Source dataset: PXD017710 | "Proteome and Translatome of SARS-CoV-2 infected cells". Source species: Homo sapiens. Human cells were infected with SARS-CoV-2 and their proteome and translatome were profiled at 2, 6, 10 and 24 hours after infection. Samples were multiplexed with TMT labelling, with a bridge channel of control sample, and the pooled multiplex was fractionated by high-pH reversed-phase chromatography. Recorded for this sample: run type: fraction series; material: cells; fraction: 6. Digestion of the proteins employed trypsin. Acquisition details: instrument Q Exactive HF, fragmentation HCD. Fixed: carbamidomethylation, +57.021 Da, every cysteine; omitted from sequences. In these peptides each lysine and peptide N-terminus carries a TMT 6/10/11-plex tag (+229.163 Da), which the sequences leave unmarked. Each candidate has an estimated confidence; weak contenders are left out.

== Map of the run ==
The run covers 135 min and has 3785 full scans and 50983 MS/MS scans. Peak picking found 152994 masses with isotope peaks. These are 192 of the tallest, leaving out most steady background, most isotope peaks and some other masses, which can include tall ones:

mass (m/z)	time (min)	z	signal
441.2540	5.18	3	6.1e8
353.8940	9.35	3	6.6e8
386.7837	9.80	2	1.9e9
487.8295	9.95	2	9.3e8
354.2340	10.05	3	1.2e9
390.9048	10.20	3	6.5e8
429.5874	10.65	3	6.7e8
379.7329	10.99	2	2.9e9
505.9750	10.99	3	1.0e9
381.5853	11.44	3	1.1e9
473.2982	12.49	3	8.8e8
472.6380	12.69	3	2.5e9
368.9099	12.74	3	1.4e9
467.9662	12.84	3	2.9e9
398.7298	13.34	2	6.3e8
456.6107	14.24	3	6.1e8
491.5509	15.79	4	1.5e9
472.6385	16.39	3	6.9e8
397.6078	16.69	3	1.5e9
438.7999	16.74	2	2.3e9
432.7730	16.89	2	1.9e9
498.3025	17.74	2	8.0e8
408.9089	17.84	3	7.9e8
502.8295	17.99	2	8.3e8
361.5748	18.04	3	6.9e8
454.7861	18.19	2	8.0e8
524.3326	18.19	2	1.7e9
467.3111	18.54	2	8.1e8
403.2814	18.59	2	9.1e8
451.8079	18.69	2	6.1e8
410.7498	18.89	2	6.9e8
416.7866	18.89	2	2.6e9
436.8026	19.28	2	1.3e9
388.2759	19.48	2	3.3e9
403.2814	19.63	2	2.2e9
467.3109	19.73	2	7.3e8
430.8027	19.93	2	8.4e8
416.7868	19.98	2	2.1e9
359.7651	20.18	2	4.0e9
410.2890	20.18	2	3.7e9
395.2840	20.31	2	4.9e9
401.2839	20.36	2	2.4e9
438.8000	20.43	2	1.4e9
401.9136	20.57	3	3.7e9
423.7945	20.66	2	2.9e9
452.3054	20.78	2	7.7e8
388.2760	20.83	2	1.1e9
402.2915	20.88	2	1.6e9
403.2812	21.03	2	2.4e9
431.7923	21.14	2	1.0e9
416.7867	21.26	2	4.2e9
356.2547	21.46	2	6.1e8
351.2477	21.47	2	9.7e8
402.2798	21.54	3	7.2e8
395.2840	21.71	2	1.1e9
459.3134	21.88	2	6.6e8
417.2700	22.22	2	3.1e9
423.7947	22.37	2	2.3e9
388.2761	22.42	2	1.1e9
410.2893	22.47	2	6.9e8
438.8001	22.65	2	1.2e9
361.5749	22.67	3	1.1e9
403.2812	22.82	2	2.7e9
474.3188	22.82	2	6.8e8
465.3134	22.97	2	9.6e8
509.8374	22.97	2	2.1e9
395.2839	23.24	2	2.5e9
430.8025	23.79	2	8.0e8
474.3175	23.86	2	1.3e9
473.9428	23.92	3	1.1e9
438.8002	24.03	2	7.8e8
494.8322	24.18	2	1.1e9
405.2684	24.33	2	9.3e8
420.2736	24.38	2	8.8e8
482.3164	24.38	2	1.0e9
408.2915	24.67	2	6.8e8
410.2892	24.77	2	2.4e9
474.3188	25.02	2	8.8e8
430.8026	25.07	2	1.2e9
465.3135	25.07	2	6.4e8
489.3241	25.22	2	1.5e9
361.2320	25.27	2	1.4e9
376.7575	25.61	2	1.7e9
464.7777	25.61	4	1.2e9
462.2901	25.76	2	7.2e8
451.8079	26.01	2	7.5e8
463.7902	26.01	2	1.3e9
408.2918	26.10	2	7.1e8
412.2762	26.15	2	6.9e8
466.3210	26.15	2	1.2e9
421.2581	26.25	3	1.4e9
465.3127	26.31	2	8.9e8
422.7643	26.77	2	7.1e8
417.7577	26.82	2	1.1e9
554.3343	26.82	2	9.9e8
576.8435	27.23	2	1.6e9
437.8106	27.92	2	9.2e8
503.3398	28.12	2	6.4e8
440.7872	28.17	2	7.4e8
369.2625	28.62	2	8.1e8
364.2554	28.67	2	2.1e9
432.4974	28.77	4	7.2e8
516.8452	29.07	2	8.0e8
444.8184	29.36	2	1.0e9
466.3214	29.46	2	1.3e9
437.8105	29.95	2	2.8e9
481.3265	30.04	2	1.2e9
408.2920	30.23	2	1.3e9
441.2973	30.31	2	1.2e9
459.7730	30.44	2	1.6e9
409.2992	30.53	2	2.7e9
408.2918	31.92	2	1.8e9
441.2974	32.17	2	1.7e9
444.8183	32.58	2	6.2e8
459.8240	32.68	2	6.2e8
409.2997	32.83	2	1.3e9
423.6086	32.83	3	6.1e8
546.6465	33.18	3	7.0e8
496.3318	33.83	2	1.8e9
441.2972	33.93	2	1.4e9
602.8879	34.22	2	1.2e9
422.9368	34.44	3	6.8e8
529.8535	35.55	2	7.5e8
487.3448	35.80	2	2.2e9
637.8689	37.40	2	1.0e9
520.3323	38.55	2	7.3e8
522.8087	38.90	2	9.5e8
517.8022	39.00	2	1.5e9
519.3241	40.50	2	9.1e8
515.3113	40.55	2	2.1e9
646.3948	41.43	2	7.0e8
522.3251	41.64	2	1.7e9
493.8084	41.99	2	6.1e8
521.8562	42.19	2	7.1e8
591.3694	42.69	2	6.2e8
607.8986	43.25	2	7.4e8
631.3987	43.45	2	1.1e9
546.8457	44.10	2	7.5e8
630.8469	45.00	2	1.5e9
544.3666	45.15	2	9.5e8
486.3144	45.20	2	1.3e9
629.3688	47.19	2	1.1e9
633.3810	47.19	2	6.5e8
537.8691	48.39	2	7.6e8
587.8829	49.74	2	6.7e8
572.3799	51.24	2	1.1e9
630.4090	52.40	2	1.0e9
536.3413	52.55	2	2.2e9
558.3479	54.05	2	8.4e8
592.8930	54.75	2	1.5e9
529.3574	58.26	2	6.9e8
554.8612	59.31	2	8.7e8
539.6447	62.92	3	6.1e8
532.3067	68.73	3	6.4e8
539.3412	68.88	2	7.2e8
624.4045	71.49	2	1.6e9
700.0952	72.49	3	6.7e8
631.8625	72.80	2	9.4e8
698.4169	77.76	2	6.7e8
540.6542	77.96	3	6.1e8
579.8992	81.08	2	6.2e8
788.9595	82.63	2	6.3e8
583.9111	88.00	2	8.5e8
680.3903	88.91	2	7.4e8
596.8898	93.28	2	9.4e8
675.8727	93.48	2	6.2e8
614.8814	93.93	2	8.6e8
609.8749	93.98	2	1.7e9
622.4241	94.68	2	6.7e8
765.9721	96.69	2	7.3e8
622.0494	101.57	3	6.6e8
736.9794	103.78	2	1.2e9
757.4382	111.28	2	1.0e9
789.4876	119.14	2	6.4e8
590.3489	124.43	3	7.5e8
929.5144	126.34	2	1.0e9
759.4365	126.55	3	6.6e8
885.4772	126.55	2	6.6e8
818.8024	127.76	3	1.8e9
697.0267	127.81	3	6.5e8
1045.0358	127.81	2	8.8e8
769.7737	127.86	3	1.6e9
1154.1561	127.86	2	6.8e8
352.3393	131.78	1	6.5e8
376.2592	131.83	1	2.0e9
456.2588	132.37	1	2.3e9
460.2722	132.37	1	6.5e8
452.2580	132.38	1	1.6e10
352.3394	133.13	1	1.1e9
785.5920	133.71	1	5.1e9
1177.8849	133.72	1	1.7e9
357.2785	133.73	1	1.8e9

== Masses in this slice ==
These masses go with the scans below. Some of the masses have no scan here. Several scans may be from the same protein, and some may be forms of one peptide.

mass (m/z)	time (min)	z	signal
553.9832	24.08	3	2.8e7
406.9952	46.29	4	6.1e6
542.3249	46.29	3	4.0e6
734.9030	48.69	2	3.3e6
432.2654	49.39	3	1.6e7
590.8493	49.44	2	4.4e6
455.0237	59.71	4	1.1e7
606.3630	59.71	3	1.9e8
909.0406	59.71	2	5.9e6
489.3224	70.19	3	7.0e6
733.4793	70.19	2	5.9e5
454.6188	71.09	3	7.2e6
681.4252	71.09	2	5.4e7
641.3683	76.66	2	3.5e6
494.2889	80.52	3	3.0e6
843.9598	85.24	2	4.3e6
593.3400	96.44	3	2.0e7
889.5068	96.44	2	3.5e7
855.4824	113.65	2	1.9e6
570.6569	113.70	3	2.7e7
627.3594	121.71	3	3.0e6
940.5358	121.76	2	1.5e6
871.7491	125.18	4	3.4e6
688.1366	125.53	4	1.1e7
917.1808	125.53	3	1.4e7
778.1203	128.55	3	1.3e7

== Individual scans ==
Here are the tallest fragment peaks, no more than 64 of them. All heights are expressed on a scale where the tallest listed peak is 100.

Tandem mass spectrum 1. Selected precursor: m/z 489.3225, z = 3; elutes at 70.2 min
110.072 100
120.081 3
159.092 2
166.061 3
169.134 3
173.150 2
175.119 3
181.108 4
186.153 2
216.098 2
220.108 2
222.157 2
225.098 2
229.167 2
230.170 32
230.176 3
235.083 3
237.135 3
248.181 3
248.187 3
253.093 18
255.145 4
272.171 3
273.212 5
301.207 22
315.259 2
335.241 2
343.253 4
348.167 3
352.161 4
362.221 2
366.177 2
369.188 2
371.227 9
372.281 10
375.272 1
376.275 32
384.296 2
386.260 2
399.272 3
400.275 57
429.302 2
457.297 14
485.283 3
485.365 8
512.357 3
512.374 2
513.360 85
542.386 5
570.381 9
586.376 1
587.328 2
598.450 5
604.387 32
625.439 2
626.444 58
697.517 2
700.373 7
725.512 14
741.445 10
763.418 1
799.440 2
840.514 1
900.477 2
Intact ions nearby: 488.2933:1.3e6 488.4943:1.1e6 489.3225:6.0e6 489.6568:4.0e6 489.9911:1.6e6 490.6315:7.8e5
Top hit: AVILVHDIK 0.99
From: Activating signal cointegrator 1 complex subunit 3 (ASCC3, Q8N3C0)
Ions assigned: imm. H (110.07) | b3 (513.36) | b4 (626.44) | b2 (400.28) | y1 (376.28) | y3 (604.39) | tag ion (230.17) | b1 (301.21) | HD internal (253.09) | b5 (725.51) | a2 (372.28) | y4 (741.45) | y4^2 (371.23) | a3 (485.37) | a4 (598.45) | a1 (273.21) | VHD internal (352.16) | VH internal (237.14) | a5 (697.52) | HDI internal (366.18) | y4-H2O^2 (362.22) | HD-CO internal (225.10) | y5 (840.51) | y3-H2O (586.38)
Looks chimeric with: LNIPVSQVNPR [z=3] - y1 (175.12) | y2 (272.17) | b2 (457.30) | y4 (485.28) | b3 (570.38) | y6 (700.37) | y7 (799.44)

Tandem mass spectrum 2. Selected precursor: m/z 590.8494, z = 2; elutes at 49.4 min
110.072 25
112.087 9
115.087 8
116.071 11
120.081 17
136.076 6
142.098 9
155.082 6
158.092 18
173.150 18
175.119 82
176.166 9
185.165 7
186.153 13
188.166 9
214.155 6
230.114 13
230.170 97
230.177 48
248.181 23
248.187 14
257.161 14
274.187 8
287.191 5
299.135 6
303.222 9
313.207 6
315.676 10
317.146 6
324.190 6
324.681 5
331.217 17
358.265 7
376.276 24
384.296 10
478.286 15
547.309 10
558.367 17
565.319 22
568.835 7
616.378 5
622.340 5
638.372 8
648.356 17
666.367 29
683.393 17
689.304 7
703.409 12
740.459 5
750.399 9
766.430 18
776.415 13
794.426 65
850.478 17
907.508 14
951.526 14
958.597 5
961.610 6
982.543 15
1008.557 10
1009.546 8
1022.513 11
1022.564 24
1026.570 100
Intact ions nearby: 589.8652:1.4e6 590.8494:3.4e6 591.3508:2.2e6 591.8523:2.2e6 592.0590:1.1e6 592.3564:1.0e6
Top hit: TFSTQIVR 0.99
From: Protein AHNAK2 (AHNAK2, Q8IVF2)
Ions assigned: tag ion (230.17) | y1 (175.12) | b5 (794.43) | b4 (666.37) | b3 (565.32) | y1-NH3 (158.09) | a5 (766.43) | b1 (331.22) | y7 (850.48) | b4-H2O (648.36) | imm. F (120.08) | b2 (478.29) | y2-NH3 (257.16) | b6 (907.51) | b5-H2O (776.42) | y6 (703.41) | b3-H2O (547.31) | a1 (303.22) | imm. R-NH3 (112.09) | a4 (638.37) | y2 (274.19) | STQ internal (317.15) | STQ-H2O internal (299.14) | y5 (616.38)

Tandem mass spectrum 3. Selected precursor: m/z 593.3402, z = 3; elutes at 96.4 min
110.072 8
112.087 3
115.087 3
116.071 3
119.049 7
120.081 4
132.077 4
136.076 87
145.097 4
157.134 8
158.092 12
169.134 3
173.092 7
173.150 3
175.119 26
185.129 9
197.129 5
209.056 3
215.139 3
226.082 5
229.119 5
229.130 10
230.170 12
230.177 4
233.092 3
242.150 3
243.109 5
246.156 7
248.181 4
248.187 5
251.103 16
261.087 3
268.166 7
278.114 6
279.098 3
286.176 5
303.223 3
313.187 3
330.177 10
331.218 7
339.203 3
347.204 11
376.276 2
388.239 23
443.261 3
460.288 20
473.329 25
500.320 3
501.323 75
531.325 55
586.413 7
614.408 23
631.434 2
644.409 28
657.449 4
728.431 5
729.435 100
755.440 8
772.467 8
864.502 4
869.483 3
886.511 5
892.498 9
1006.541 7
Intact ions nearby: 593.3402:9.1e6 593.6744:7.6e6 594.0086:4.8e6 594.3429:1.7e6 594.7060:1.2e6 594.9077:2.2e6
Top hit: TGLIDYNQLALTAR 0.99
From: Serine hydroxymethyltransferase, mitochondrial (SHMT2, P34897)
Ions assigned: b5 (729.44) | imm. Y (136.08) | b3 (501.32) | y5 (531.33) | y6 (644.41) | y1 (175.12) | a3 (473.33) | b4 (614.41) | b2 (388.24) | y4 (460.29) | DY-CO internal (251.10) | tag ion (230.17) | y1-NH3 (158.09) | y3 (347.20) | y3-NH3 (330.18) | y2-NH3 (229.13) | b6 (892.50) | LA internal (185.13) | y7 (772.47) | LA-CO internal (157.13) | y7-NH3 (755.44) | b1 (331.22) | TA internal (173.09) | ALT-H2O internal (268.17) | a4 (586.41) | b7 (1006.54) | y2 (246.16) | YN internal (278.11) | NQ internal (243.11) | y8 (886.51) | ALT internal (286.18) | ID internal (229.12) | LT-H2O internal (197.13) | a6 (864.50) | TA-CO internal (145.10) | y4-NH3 (443.26) | DY internal (279.10) | imm. R-NH3 (112.09) | QLA internal (313.19) | a1 (303.22) | QL internal (242.15) | y8-NH3 (869.48) | LT internal (215.14)

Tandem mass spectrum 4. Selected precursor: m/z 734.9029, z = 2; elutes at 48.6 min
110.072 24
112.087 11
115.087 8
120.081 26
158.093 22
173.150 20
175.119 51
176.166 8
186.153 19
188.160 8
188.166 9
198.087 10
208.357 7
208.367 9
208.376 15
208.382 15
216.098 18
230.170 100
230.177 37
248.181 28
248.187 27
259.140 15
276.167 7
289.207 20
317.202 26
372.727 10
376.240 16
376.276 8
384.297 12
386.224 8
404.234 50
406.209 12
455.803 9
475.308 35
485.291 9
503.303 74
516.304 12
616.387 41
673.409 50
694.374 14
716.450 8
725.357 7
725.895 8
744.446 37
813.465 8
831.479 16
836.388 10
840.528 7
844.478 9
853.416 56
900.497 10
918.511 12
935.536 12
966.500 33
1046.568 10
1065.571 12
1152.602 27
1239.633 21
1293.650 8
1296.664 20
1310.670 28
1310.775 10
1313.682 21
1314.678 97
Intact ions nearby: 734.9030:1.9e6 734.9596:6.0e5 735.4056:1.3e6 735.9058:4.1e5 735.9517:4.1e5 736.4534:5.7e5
Top hit: SSVIGASSQFTR 0.99
From: Phosducin-like protein (PDCL, Q13371)
Ions assigned: tag ion (230.17) | b3 (503.30) | y8 (853.42) | y1 (175.12) | b5 (673.41) | b2 (404.23) | b4 (616.39) | b6 (744.45) | a3 (475.31) | y9 (966.50) | y11 (1152.60) | imm. F (120.08) | b1 (317.20) | y1-NH3 (158.09) | a1 (289.21) | SQ internal (216.10) | a2 (376.24) | b7 (831.48) | y2-NH3 (259.14) | y3-NH3 (406.21) | b8 (918.51) | y10 (1065.57) | imm. R-NH3 (112.09) | b8-H2O (900.50) | y8-NH3 (836.39) | b9 (1046.57) | SQ-H2O internal (198.09) | b3-H2O (485.29) | b7-H2O (813.47) | b2-H2O (386.22) | a6 (716.45) | precursor-H2O^2 (725.90) | y6 (725.36) | y2 (276.17)

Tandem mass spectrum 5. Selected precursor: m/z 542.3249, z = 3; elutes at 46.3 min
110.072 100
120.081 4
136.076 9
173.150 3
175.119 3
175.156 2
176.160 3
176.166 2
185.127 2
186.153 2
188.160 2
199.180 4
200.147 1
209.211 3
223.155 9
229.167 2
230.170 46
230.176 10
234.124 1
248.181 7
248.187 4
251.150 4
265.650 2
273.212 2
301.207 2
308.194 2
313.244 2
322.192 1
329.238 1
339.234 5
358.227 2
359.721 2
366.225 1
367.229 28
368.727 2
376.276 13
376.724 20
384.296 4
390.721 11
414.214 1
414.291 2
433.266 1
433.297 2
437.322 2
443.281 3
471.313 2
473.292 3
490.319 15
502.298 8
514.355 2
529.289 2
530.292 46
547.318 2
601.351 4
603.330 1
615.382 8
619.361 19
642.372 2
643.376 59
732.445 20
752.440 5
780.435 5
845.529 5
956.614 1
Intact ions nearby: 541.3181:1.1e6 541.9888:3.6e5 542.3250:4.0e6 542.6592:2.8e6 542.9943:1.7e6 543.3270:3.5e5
Top hit: HYLHIIENK 0.99
From: Phenylalanine--tRNA ligase beta subunit (FARSB, Q9NSD9)
Ions assigned: imm. H (110.07) | b3 (643.38) | b2 (530.29) | tag ion (230.17) | b1 (367.23) | y4 (732.45) | y3 (619.36) | y2 (490.32) | y1 (376.28) | b4^2 (390.72) | LH-CO internal (223.16) | imm. Y (136.08) | a2 (502.30) | a3 (615.38) | b4 (780.44) | a4 (752.44) | a1 (339.23) | y5 (845.53) | y3-H2O (601.35) | LH internal (251.15) | y2-NH3 (473.29) | b2^2 (265.65) | YLH internal (414.21) | b3^2 (322.19)

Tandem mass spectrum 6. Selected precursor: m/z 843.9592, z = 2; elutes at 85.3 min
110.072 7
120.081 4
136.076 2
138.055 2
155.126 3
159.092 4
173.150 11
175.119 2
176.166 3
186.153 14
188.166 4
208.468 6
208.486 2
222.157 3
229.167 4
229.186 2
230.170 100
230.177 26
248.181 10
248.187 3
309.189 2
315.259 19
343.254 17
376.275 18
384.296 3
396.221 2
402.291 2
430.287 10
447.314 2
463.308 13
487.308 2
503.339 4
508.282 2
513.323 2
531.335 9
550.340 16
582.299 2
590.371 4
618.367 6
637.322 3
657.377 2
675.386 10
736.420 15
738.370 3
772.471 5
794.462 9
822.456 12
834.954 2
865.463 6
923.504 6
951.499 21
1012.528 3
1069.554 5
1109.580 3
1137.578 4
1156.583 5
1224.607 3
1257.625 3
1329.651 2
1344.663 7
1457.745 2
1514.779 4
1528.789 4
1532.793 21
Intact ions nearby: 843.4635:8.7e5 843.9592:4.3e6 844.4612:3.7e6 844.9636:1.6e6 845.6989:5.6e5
Top hit: LSTSGFEWSSK 0.99
From: Protein AHNAK2 (AHNAK2, Q8IVF2)
Ions assigned: tag ion (230.17) | b7 (951.50) | a1 (315.26) | y1 (376.28) | b1 (343.25) | y3 (550.34) | y4 (736.42) | y2 (463.31) | b6 (822.46) | b2 (430.29) | b5 (675.39) | a6 (794.46) | b3 (531.34) | y10 (1344.66) | b4 (618.37) | y5 (865.46) | a7 (923.50) | y8 (1156.58) | y7 (1069.55) | imm. F (120.08) | imm. W (159.09) | a4 (590.37) | b8 (1137.58) | a3 (503.34) | y6 (1012.53) | a8 (1109.58) | b9 (1224.61) | y9 (1257.63) | a2 (402.29) | b5-H2O (657.38) | precursor-H2O^2 (834.95) | b3-H2O (513.32)

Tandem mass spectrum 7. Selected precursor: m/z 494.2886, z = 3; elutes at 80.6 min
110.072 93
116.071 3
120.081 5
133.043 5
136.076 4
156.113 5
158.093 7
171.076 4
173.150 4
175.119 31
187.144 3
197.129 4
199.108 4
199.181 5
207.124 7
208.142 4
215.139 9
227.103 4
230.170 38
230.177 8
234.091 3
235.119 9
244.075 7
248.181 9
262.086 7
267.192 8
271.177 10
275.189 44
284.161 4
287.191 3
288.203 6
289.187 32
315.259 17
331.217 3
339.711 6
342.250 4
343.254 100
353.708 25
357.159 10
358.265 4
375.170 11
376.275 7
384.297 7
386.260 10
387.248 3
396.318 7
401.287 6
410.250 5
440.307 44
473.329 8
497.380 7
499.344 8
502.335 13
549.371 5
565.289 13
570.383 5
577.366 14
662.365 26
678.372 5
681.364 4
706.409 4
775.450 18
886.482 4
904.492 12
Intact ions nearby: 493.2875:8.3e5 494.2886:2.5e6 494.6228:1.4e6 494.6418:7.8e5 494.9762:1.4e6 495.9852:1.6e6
Top hit: LPHELCTLIR 0.99
From: Mitochondrial-processing peptidase subunit alpha (PMPCA, Q10713)
Ions assigned: b1 (343.25) | imm. H (110.07) | b2 (440.31) | tag ion (230.17) | b3^2 (289.19) | y1 (175.12) | y5 (662.37) | b4^2 (353.71) | y6 (775.45) | a1 (315.26) | b3 (577.37) | y4 (502.34) | y7 (904.49) | LCT internal (375.17) | LCT-H2O internal (357.16) | y2-NH3 (271.18) | PH internal (235.12) | TL internal (215.14) | PH-CO internal (207.12) | CT-H2O internal (244.08) | y1-NH3 (158.09) | CT internal (262.09) | y2 (288.20) | y3 (401.29) | imm. C(cam) (133.04) | a3 (549.37) | b5^2 (410.25) | y7-H2O (886.48) | b4 (706.41) | TL-H2O internal (197.13) | TL-CO internal (187.14) | CT-CO internal (234.09)

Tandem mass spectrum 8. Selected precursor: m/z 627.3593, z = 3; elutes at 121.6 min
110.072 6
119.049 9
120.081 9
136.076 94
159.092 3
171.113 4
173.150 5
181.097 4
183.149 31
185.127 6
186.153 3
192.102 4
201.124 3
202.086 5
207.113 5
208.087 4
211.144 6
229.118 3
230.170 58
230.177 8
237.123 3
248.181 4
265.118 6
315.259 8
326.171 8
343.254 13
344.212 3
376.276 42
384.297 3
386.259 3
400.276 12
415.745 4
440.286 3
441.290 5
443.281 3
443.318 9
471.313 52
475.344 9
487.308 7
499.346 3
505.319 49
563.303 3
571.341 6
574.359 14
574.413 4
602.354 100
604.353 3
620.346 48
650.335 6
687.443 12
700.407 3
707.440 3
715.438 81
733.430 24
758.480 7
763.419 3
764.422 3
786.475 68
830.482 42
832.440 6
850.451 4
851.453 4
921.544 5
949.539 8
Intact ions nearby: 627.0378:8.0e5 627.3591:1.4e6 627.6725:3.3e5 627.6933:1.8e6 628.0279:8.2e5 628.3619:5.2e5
Top hit: IGAMLAYTPLDEK 0.99
From: Mortality factor 4-like protein 1 (MORF4L1, Q9UBU8) (or a close relative)
Ions assigned: b4 (602.35) | imm. Y (136.08) | b5 (715.44) | b6 (786.48) | tag ion (230.17) | b3 (471.31) | y2 (505.32) | y3 (620.35) | y1 (376.28) | y5 (830.48) | PL-CO internal (183.15) | y4 (733.43) | a4 (574.36) | b1 (343.25) | a5 (687.44) | b2 (400.28) | a3 (443.32) | PLD internal (326.17) | a1 (315.26) | b7 (949.54) | y2-H2O (487.31) | a6 (758.48) | PL internal (211.14) | YT internal (265.12) | LA internal (185.13) | a7 (921.54) | y5^2 (415.75) | YT-CO internal (237.12) | LD-CO internal (201.12) | LD internal (229.12)

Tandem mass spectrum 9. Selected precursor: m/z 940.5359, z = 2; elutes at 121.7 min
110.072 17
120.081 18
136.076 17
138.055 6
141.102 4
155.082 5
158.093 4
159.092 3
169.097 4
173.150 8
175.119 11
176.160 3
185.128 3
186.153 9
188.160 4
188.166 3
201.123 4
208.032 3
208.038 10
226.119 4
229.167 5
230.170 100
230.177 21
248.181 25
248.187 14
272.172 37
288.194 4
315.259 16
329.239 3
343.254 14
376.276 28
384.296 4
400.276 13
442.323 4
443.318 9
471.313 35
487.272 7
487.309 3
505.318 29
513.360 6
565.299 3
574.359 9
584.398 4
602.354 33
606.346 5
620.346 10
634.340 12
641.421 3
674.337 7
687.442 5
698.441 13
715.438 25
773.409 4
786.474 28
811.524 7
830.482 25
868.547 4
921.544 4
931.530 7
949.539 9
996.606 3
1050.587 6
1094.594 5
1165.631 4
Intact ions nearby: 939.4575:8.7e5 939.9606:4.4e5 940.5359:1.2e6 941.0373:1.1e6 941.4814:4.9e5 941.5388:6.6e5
The same neutral mass as scan 8, at another charge and at about the same time. The peaks in common include scan 8's b4, b5, b6, b7, y1, y2, y3 and y5.
Top hit: IGAMLAYTPLDEK 0.99
From: Mortality factor 4-like protein 1 (MORF4L1, Q9UBU8) (or a close relative)
Ions assigned: tag ion (230.17) | b3 (471.31) | b4 (602.35) | y2 (505.32) | b6 (786.47) | y1 (376.28) | y5 (830.48) | b5 (715.44) | imm. Y (136.08) | a1 (315.26) | b1 (343.25) | b2 (400.28) | y3 (620.35) | a3 (443.32) | a4 (574.36) | b7 (949.54) | y6 (931.53) | b8 (1050.59) | y7 (1094.59) | a5 (687.44) | a7 (921.54) | y8 (1165.63) | LA internal (185.13) | y2-H2O (487.31)

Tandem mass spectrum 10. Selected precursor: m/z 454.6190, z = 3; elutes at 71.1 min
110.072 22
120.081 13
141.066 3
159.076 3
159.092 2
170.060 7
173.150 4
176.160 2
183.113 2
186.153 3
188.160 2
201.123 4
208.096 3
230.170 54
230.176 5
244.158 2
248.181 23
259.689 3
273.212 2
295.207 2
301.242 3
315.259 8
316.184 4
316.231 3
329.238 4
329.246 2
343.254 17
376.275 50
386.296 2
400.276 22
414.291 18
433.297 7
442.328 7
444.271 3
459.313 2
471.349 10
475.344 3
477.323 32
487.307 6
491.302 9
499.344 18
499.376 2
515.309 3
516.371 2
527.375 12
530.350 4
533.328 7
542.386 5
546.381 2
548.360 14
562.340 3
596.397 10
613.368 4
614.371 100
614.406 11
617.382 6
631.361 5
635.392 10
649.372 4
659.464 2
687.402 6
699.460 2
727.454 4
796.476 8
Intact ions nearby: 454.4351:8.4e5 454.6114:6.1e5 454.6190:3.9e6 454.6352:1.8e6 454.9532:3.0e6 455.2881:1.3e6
Top hit: LGVDISATK 0.99
From: Phenylalanine--tRNA ligase beta subunit (FARSB, Q9NSD9)
Ions assigned: b4 (614.37) | tag ion (230.17) | y1 (376.28) | y2 (477.32) | b2 (400.28) | b3 (499.34) | b1 (343.25) | y3 (548.36) | y4 (635.39) | a3 (471.35) | a1 (315.26) | b6-H2O (796.48) | y4-H2O (617.38) | y3-H2O (530.35) | b5 (727.45) | IS internal (201.12) | SA internal (159.08) | SA-H2O internal (141.07) | y2-H2O (459.31) | IS-H2O internal (183.11) | a5 (699.46)

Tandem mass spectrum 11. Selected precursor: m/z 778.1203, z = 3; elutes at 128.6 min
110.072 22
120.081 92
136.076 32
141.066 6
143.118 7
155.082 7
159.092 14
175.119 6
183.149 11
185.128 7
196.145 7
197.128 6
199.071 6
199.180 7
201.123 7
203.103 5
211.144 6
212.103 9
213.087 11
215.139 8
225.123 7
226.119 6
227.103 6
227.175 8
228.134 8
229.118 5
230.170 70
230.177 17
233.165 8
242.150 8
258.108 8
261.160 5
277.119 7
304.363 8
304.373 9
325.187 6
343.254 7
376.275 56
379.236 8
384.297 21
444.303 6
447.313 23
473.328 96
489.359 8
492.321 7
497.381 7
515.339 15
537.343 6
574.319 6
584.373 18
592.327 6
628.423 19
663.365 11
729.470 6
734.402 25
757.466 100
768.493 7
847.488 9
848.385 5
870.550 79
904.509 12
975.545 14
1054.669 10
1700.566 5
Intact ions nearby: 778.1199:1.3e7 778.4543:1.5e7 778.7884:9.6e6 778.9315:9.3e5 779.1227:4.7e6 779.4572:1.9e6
Top hit: LTALELIAFLATEEDPK 0.99
From: Activating signal cointegrator 1 complex subunit 3 (ASCC3, Q8N3C0)
Ions assigned: b5 (757.47) | y2 (473.33) | imm. F (120.08) | b6 (870.55) | tag ion (230.17) | y1 (376.28) | b4 (628.42) | b3 (515.34) | DP internal (213.09) | b8 (1054.67) | FL-CO internal (233.17) | LI internal (227.18) | LI-CO internal (199.18) | AL internal (185.13) | b1 (343.25) | b2 (444.30) | a5 (729.47) | FL internal (261.16)

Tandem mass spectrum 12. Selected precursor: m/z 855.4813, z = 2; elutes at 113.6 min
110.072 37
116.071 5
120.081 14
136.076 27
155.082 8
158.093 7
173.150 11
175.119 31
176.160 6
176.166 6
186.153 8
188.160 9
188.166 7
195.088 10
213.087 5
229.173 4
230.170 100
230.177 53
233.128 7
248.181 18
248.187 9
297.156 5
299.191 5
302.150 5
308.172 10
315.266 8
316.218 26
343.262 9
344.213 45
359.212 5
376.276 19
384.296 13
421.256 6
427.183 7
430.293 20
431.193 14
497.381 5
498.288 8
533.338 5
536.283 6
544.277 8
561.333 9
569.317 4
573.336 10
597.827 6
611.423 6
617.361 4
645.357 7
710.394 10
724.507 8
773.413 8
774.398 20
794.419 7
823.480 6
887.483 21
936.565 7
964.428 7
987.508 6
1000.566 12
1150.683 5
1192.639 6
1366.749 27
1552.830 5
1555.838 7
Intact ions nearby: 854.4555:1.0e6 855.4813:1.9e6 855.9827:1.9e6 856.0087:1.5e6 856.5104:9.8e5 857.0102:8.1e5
Top hit: NPGFEIIHGLLDR 0.99
From: Phenylalanine--tRNA ligase beta subunit (FARSB, Q9NSD9)
Ions assigned: tag ion (230.17) | b1 (344.21) | imm. H (110.07) | y1 (175.12) | y12 (1366.75) | a1 (316.22) | b6 (887.48) | b5 (774.40) | PGFE internal (431.19) | imm. F (120.08) | b7 (1000.57) | IHG internal (308.17) | y5 (573.34) | y6 (710.39) | PGFEI internal (544.28) | b3 (498.29) | y8 (936.57) | b4 (645.36) | y1-NH3 (158.09) | y7 (823.48) | b9^2 (597.83) | IIHG internal (421.26) | PGF internal (302.15) | a4 (617.36) | b8^2 (569.32)

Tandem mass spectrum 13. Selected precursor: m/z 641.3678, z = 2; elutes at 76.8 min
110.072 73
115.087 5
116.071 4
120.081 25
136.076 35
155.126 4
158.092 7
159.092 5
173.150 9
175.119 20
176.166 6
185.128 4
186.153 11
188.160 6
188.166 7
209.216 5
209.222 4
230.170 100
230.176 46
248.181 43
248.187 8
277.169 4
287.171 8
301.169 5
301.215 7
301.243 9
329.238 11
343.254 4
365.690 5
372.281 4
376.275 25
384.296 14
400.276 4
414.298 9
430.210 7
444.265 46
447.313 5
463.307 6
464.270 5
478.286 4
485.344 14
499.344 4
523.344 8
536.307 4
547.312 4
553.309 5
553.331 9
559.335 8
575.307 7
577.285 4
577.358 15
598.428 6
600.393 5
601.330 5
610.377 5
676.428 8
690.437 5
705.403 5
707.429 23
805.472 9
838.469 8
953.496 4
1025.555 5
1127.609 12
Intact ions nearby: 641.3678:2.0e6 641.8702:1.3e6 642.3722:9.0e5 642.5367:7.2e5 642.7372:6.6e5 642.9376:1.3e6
Top hit: VDMPSFK 0.99
From: Protein AHNAK2 (AHNAK2, Q8IVF2)
Ions assigned: tag ion (230.17) | b2 (444.27) | y1 (376.28) | imm. F (120.08) | y4 (707.43) | b1 (329.24) | a1 (301.24) | y2 (523.34) | y5 (838.47) | b3 (575.31) | y3 (610.38) | y6 (953.50) | a3 (547.31)

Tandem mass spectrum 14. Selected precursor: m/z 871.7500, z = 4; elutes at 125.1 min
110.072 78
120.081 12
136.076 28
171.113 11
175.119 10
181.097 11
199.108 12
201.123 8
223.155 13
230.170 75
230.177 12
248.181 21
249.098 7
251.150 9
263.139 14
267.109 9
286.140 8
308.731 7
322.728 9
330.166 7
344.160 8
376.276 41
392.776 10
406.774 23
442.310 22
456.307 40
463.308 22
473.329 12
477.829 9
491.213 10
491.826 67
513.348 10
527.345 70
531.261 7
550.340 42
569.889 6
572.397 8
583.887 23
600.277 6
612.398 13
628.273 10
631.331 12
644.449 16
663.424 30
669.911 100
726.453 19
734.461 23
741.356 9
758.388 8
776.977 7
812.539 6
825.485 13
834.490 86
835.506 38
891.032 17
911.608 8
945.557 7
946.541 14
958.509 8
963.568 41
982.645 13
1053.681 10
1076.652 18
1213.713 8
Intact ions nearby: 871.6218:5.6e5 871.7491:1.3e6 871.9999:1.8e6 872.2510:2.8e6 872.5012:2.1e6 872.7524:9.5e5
Top hit: GKPAVAALGDLTDLPTYEHIQTALSSK 0.99
From: Mitochondrial-processing peptidase subunit alpha (PMPCA, Q10713)
Ions assigned: b10^2 (669.91) | b13^2 (834.49) | imm. H (110.07) | tag ion (230.17) | b7^2 (527.35) | b6^2 (491.83) | y3 (550.34) | y7 (963.57) | y1 (376.28) | b5^2 (456.31) | y6 (835.51) | y4 (663.42) | imm. Y (136.08) | y5 (734.46) | b8^2 (583.89) | b4^2 (406.77) | y2 (463.31) | b11^2 (726.45) | y8 (1076.65) | b14^2 (891.03) | b2 (644.45) | y7-NH3 (946.54) | b6 (982.65) | y2-H2O^2 (223.16) | b9^2 (612.40) | b13-H2O^2 (825.49) | PT internal (199.11) | PT-H2O internal (181.10) | AV internal (171.11) | b7 (1053.68) | PTYE internal (491.21) | PTYEH internal (628.27) | EH internal (267.11) | PTYEHI internal (741.36) | HI internal (251.15) | b2^2 (322.73) | LGD internal (286.14) | LS internal (201.12) | b5 (911.61) | y9 (1213.71) | b12^2 (776.98) | DLT internal (330.17) | EH-H2O internal (249.10) | y7-H2O (945.56) | b4 (812.54)

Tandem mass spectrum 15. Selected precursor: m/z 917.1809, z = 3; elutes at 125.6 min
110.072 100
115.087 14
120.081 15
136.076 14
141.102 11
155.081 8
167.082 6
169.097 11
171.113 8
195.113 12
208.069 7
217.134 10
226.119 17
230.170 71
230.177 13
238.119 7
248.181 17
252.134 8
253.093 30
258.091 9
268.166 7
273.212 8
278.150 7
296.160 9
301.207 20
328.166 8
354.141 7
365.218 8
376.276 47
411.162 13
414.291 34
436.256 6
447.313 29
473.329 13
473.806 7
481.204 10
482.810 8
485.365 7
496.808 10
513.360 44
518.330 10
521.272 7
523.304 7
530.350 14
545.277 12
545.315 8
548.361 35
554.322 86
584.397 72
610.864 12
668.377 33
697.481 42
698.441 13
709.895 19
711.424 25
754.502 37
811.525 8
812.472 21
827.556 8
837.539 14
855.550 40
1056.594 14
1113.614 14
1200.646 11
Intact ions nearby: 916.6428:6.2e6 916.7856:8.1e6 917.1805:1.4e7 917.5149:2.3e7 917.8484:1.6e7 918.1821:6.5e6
Top hit: ALVAIGTHDLDTLSGPFTYTAK 0.99
From: Phenylalanine--tRNA ligase beta subunit (FARSB, Q9NSD9)
Ions assigned: imm. H (110.07) | b9^2 (554.32) | b4 (584.40) | tag ion (230.17) | y1 (376.28) | b3 (513.36) | b5 (697.48) | b7 (855.55) | b6 (754.50) | y3 (548.36) | b2 (414.29) | b11^2 (668.38) | HD internal (253.09) | y2 (447.31) | y4 (711.42) | y5 (812.47) | b1 (301.21) | b12-H2O^2 (709.90) | imm. F (120.08) | imm. Y (136.08) | b7-H2O (837.54) | y7 (1056.59) | y3-H2O (530.35) | y8 (1113.61) | GTHD internal (411.16) | b10^2 (610.86) | y9 (1200.65) | HDLD internal (481.20) | b8^2 (496.81) | a7 (827.56) | GP internal (155.08) | b9-H2O^2 (545.32) | VA internal (171.11) | a1 (273.21) | THD internal (354.14) | a3 (485.37)

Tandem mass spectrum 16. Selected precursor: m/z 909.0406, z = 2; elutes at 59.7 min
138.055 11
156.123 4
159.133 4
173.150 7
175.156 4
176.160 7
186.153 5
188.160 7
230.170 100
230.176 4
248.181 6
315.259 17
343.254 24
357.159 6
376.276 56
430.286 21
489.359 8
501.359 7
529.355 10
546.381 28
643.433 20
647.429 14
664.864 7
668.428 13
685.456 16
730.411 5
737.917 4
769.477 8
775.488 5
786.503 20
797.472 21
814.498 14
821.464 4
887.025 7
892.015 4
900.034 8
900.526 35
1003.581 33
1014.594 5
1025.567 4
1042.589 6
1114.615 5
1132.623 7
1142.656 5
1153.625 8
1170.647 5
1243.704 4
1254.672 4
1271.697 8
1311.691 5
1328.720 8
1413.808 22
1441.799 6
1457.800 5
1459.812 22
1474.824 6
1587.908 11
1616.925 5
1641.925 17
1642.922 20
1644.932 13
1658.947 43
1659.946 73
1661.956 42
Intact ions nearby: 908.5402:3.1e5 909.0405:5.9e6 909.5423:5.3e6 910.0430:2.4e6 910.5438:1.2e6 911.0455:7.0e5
Top hit: ISVREPMQTGIK 0.99
From: ATP synthase F(1) complex subunit alpha, mitochondrial (ATP5F1A, P25705)
Ions assigned: tag ion (230.17) | y1 (376.28) | precursor-NH3^2 (900.53) | y7 (1003.58) | y3 (546.38) | b1 (343.25) | a11 (1413.81) | b5-NH3 (797.47) | b2 (430.29) | a5 (786.50) | a1 (315.26) | b4 (685.46) | b5 (814.50) | y4 (647.43) | b4-NH3 (668.43) | b3 (529.36) | y2 (489.36) | b10 (1328.72) | b8-NH3 (1153.63) | precursor-H2O^2 (900.03) | b9 (1271.70) | y8 (1132.62) | b10^2 (664.86) | a3 (501.36) | b11 (1441.80) | y11 (1474.82) | PMQ internal (357.16) | b7 (1042.59) | y8-H2O (1114.62) | b8 (1170.65) | y5 (775.49) | y11-NH3 (1457.80) | a8 (1142.66) | a7 (1014.59) | b10-NH3 (1311.69) | b9-NH3 (1254.67) | y11^2 (737.92) | a9 (1243.70) | b7-NH3 (1025.57)

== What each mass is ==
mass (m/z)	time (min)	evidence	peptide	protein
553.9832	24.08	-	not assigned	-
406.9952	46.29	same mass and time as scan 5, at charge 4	HYLHIIENK	FARSB
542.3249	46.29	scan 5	HYLHIIENK	FARSB
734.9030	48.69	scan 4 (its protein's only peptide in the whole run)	SSVIGASSQFTR	PDCL (rests on one peptide)
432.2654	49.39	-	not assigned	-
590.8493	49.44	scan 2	TFSTQIVR	AHNAK2
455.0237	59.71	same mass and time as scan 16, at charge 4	ISVREPMQTGIK	ATP5F1A
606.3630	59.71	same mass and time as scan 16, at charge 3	ISVREPMQTGIK	ATP5F1A
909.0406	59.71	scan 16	ISVREPMQTGIK	ATP5F1A
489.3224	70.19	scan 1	AVILVHDIK	ASCC3
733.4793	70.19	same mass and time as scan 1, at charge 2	AVILVHDIK	ASCC3
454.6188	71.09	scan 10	LGVDISATK	FARSB
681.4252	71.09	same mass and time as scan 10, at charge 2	LGVDISATK	FARSB
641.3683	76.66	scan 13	VDMPSFK	AHNAK2
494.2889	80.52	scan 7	LPHELCTLIR	PMPCA
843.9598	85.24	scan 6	LSTSGFEWSSK	AHNAK2
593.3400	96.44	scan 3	TGLIDYNQLALTAR	SHMT2
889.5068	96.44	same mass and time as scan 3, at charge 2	TGLIDYNQLALTAR	SHMT2
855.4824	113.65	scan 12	NPGFEIIHGLLDR	FARSB
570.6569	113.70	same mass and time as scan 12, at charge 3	NPGFEIIHGLLDR	FARSB
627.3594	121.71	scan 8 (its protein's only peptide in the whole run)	IGAMLAYTPLDEK	MORF4L1 (or a close relative) (rests on one peptide)
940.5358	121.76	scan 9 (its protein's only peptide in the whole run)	IGAMLAYTPLDEK	MORF4L1 (or a close relative) (rests on one peptide)
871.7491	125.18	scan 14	GKPAVAALGDLTDLPTYEHIQTALSSK	PMPCA
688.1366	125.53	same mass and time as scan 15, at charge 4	ALVAIGTHDLDTLSGPFTYTAK	FARSB
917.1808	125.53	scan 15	ALVAIGTHDLDTLSGPFTYTAK	FARSB
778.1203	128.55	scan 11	LTALELIAFLATEEDPK	ASCC3

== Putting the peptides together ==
- Scans 1 and 11: 2 peptides of Activating signal cointegrator 1 complex subunit 3 (ASCC3, Q8N3C0). These scans cover residues 1570-1586 and 1701-1709 of its 2202 residues.
- Scans 2, 6 and 13: 3 peptides of Protein AHNAK2 (AHNAK2, Q8IVF2). These scans cover residues 1909-1915, 4633-4643 and 5495-5502 of its 5795 residues.
- Scans 5, 10, 12 and 15: 4 peptides of Phenylalanine--tRNA ligase beta subunit (FARSB, Q9NSD9). These scans cover residues 155-176, 209-217, 427-435 and 505-517 of its 589 residues.
- Scans 7 and 14: 2 peptides of Mitochondrial-processing peptidase subunit alpha (PMPCA, Q10713). These scans cover residues 461-470 and 487-513 of its 525 residues.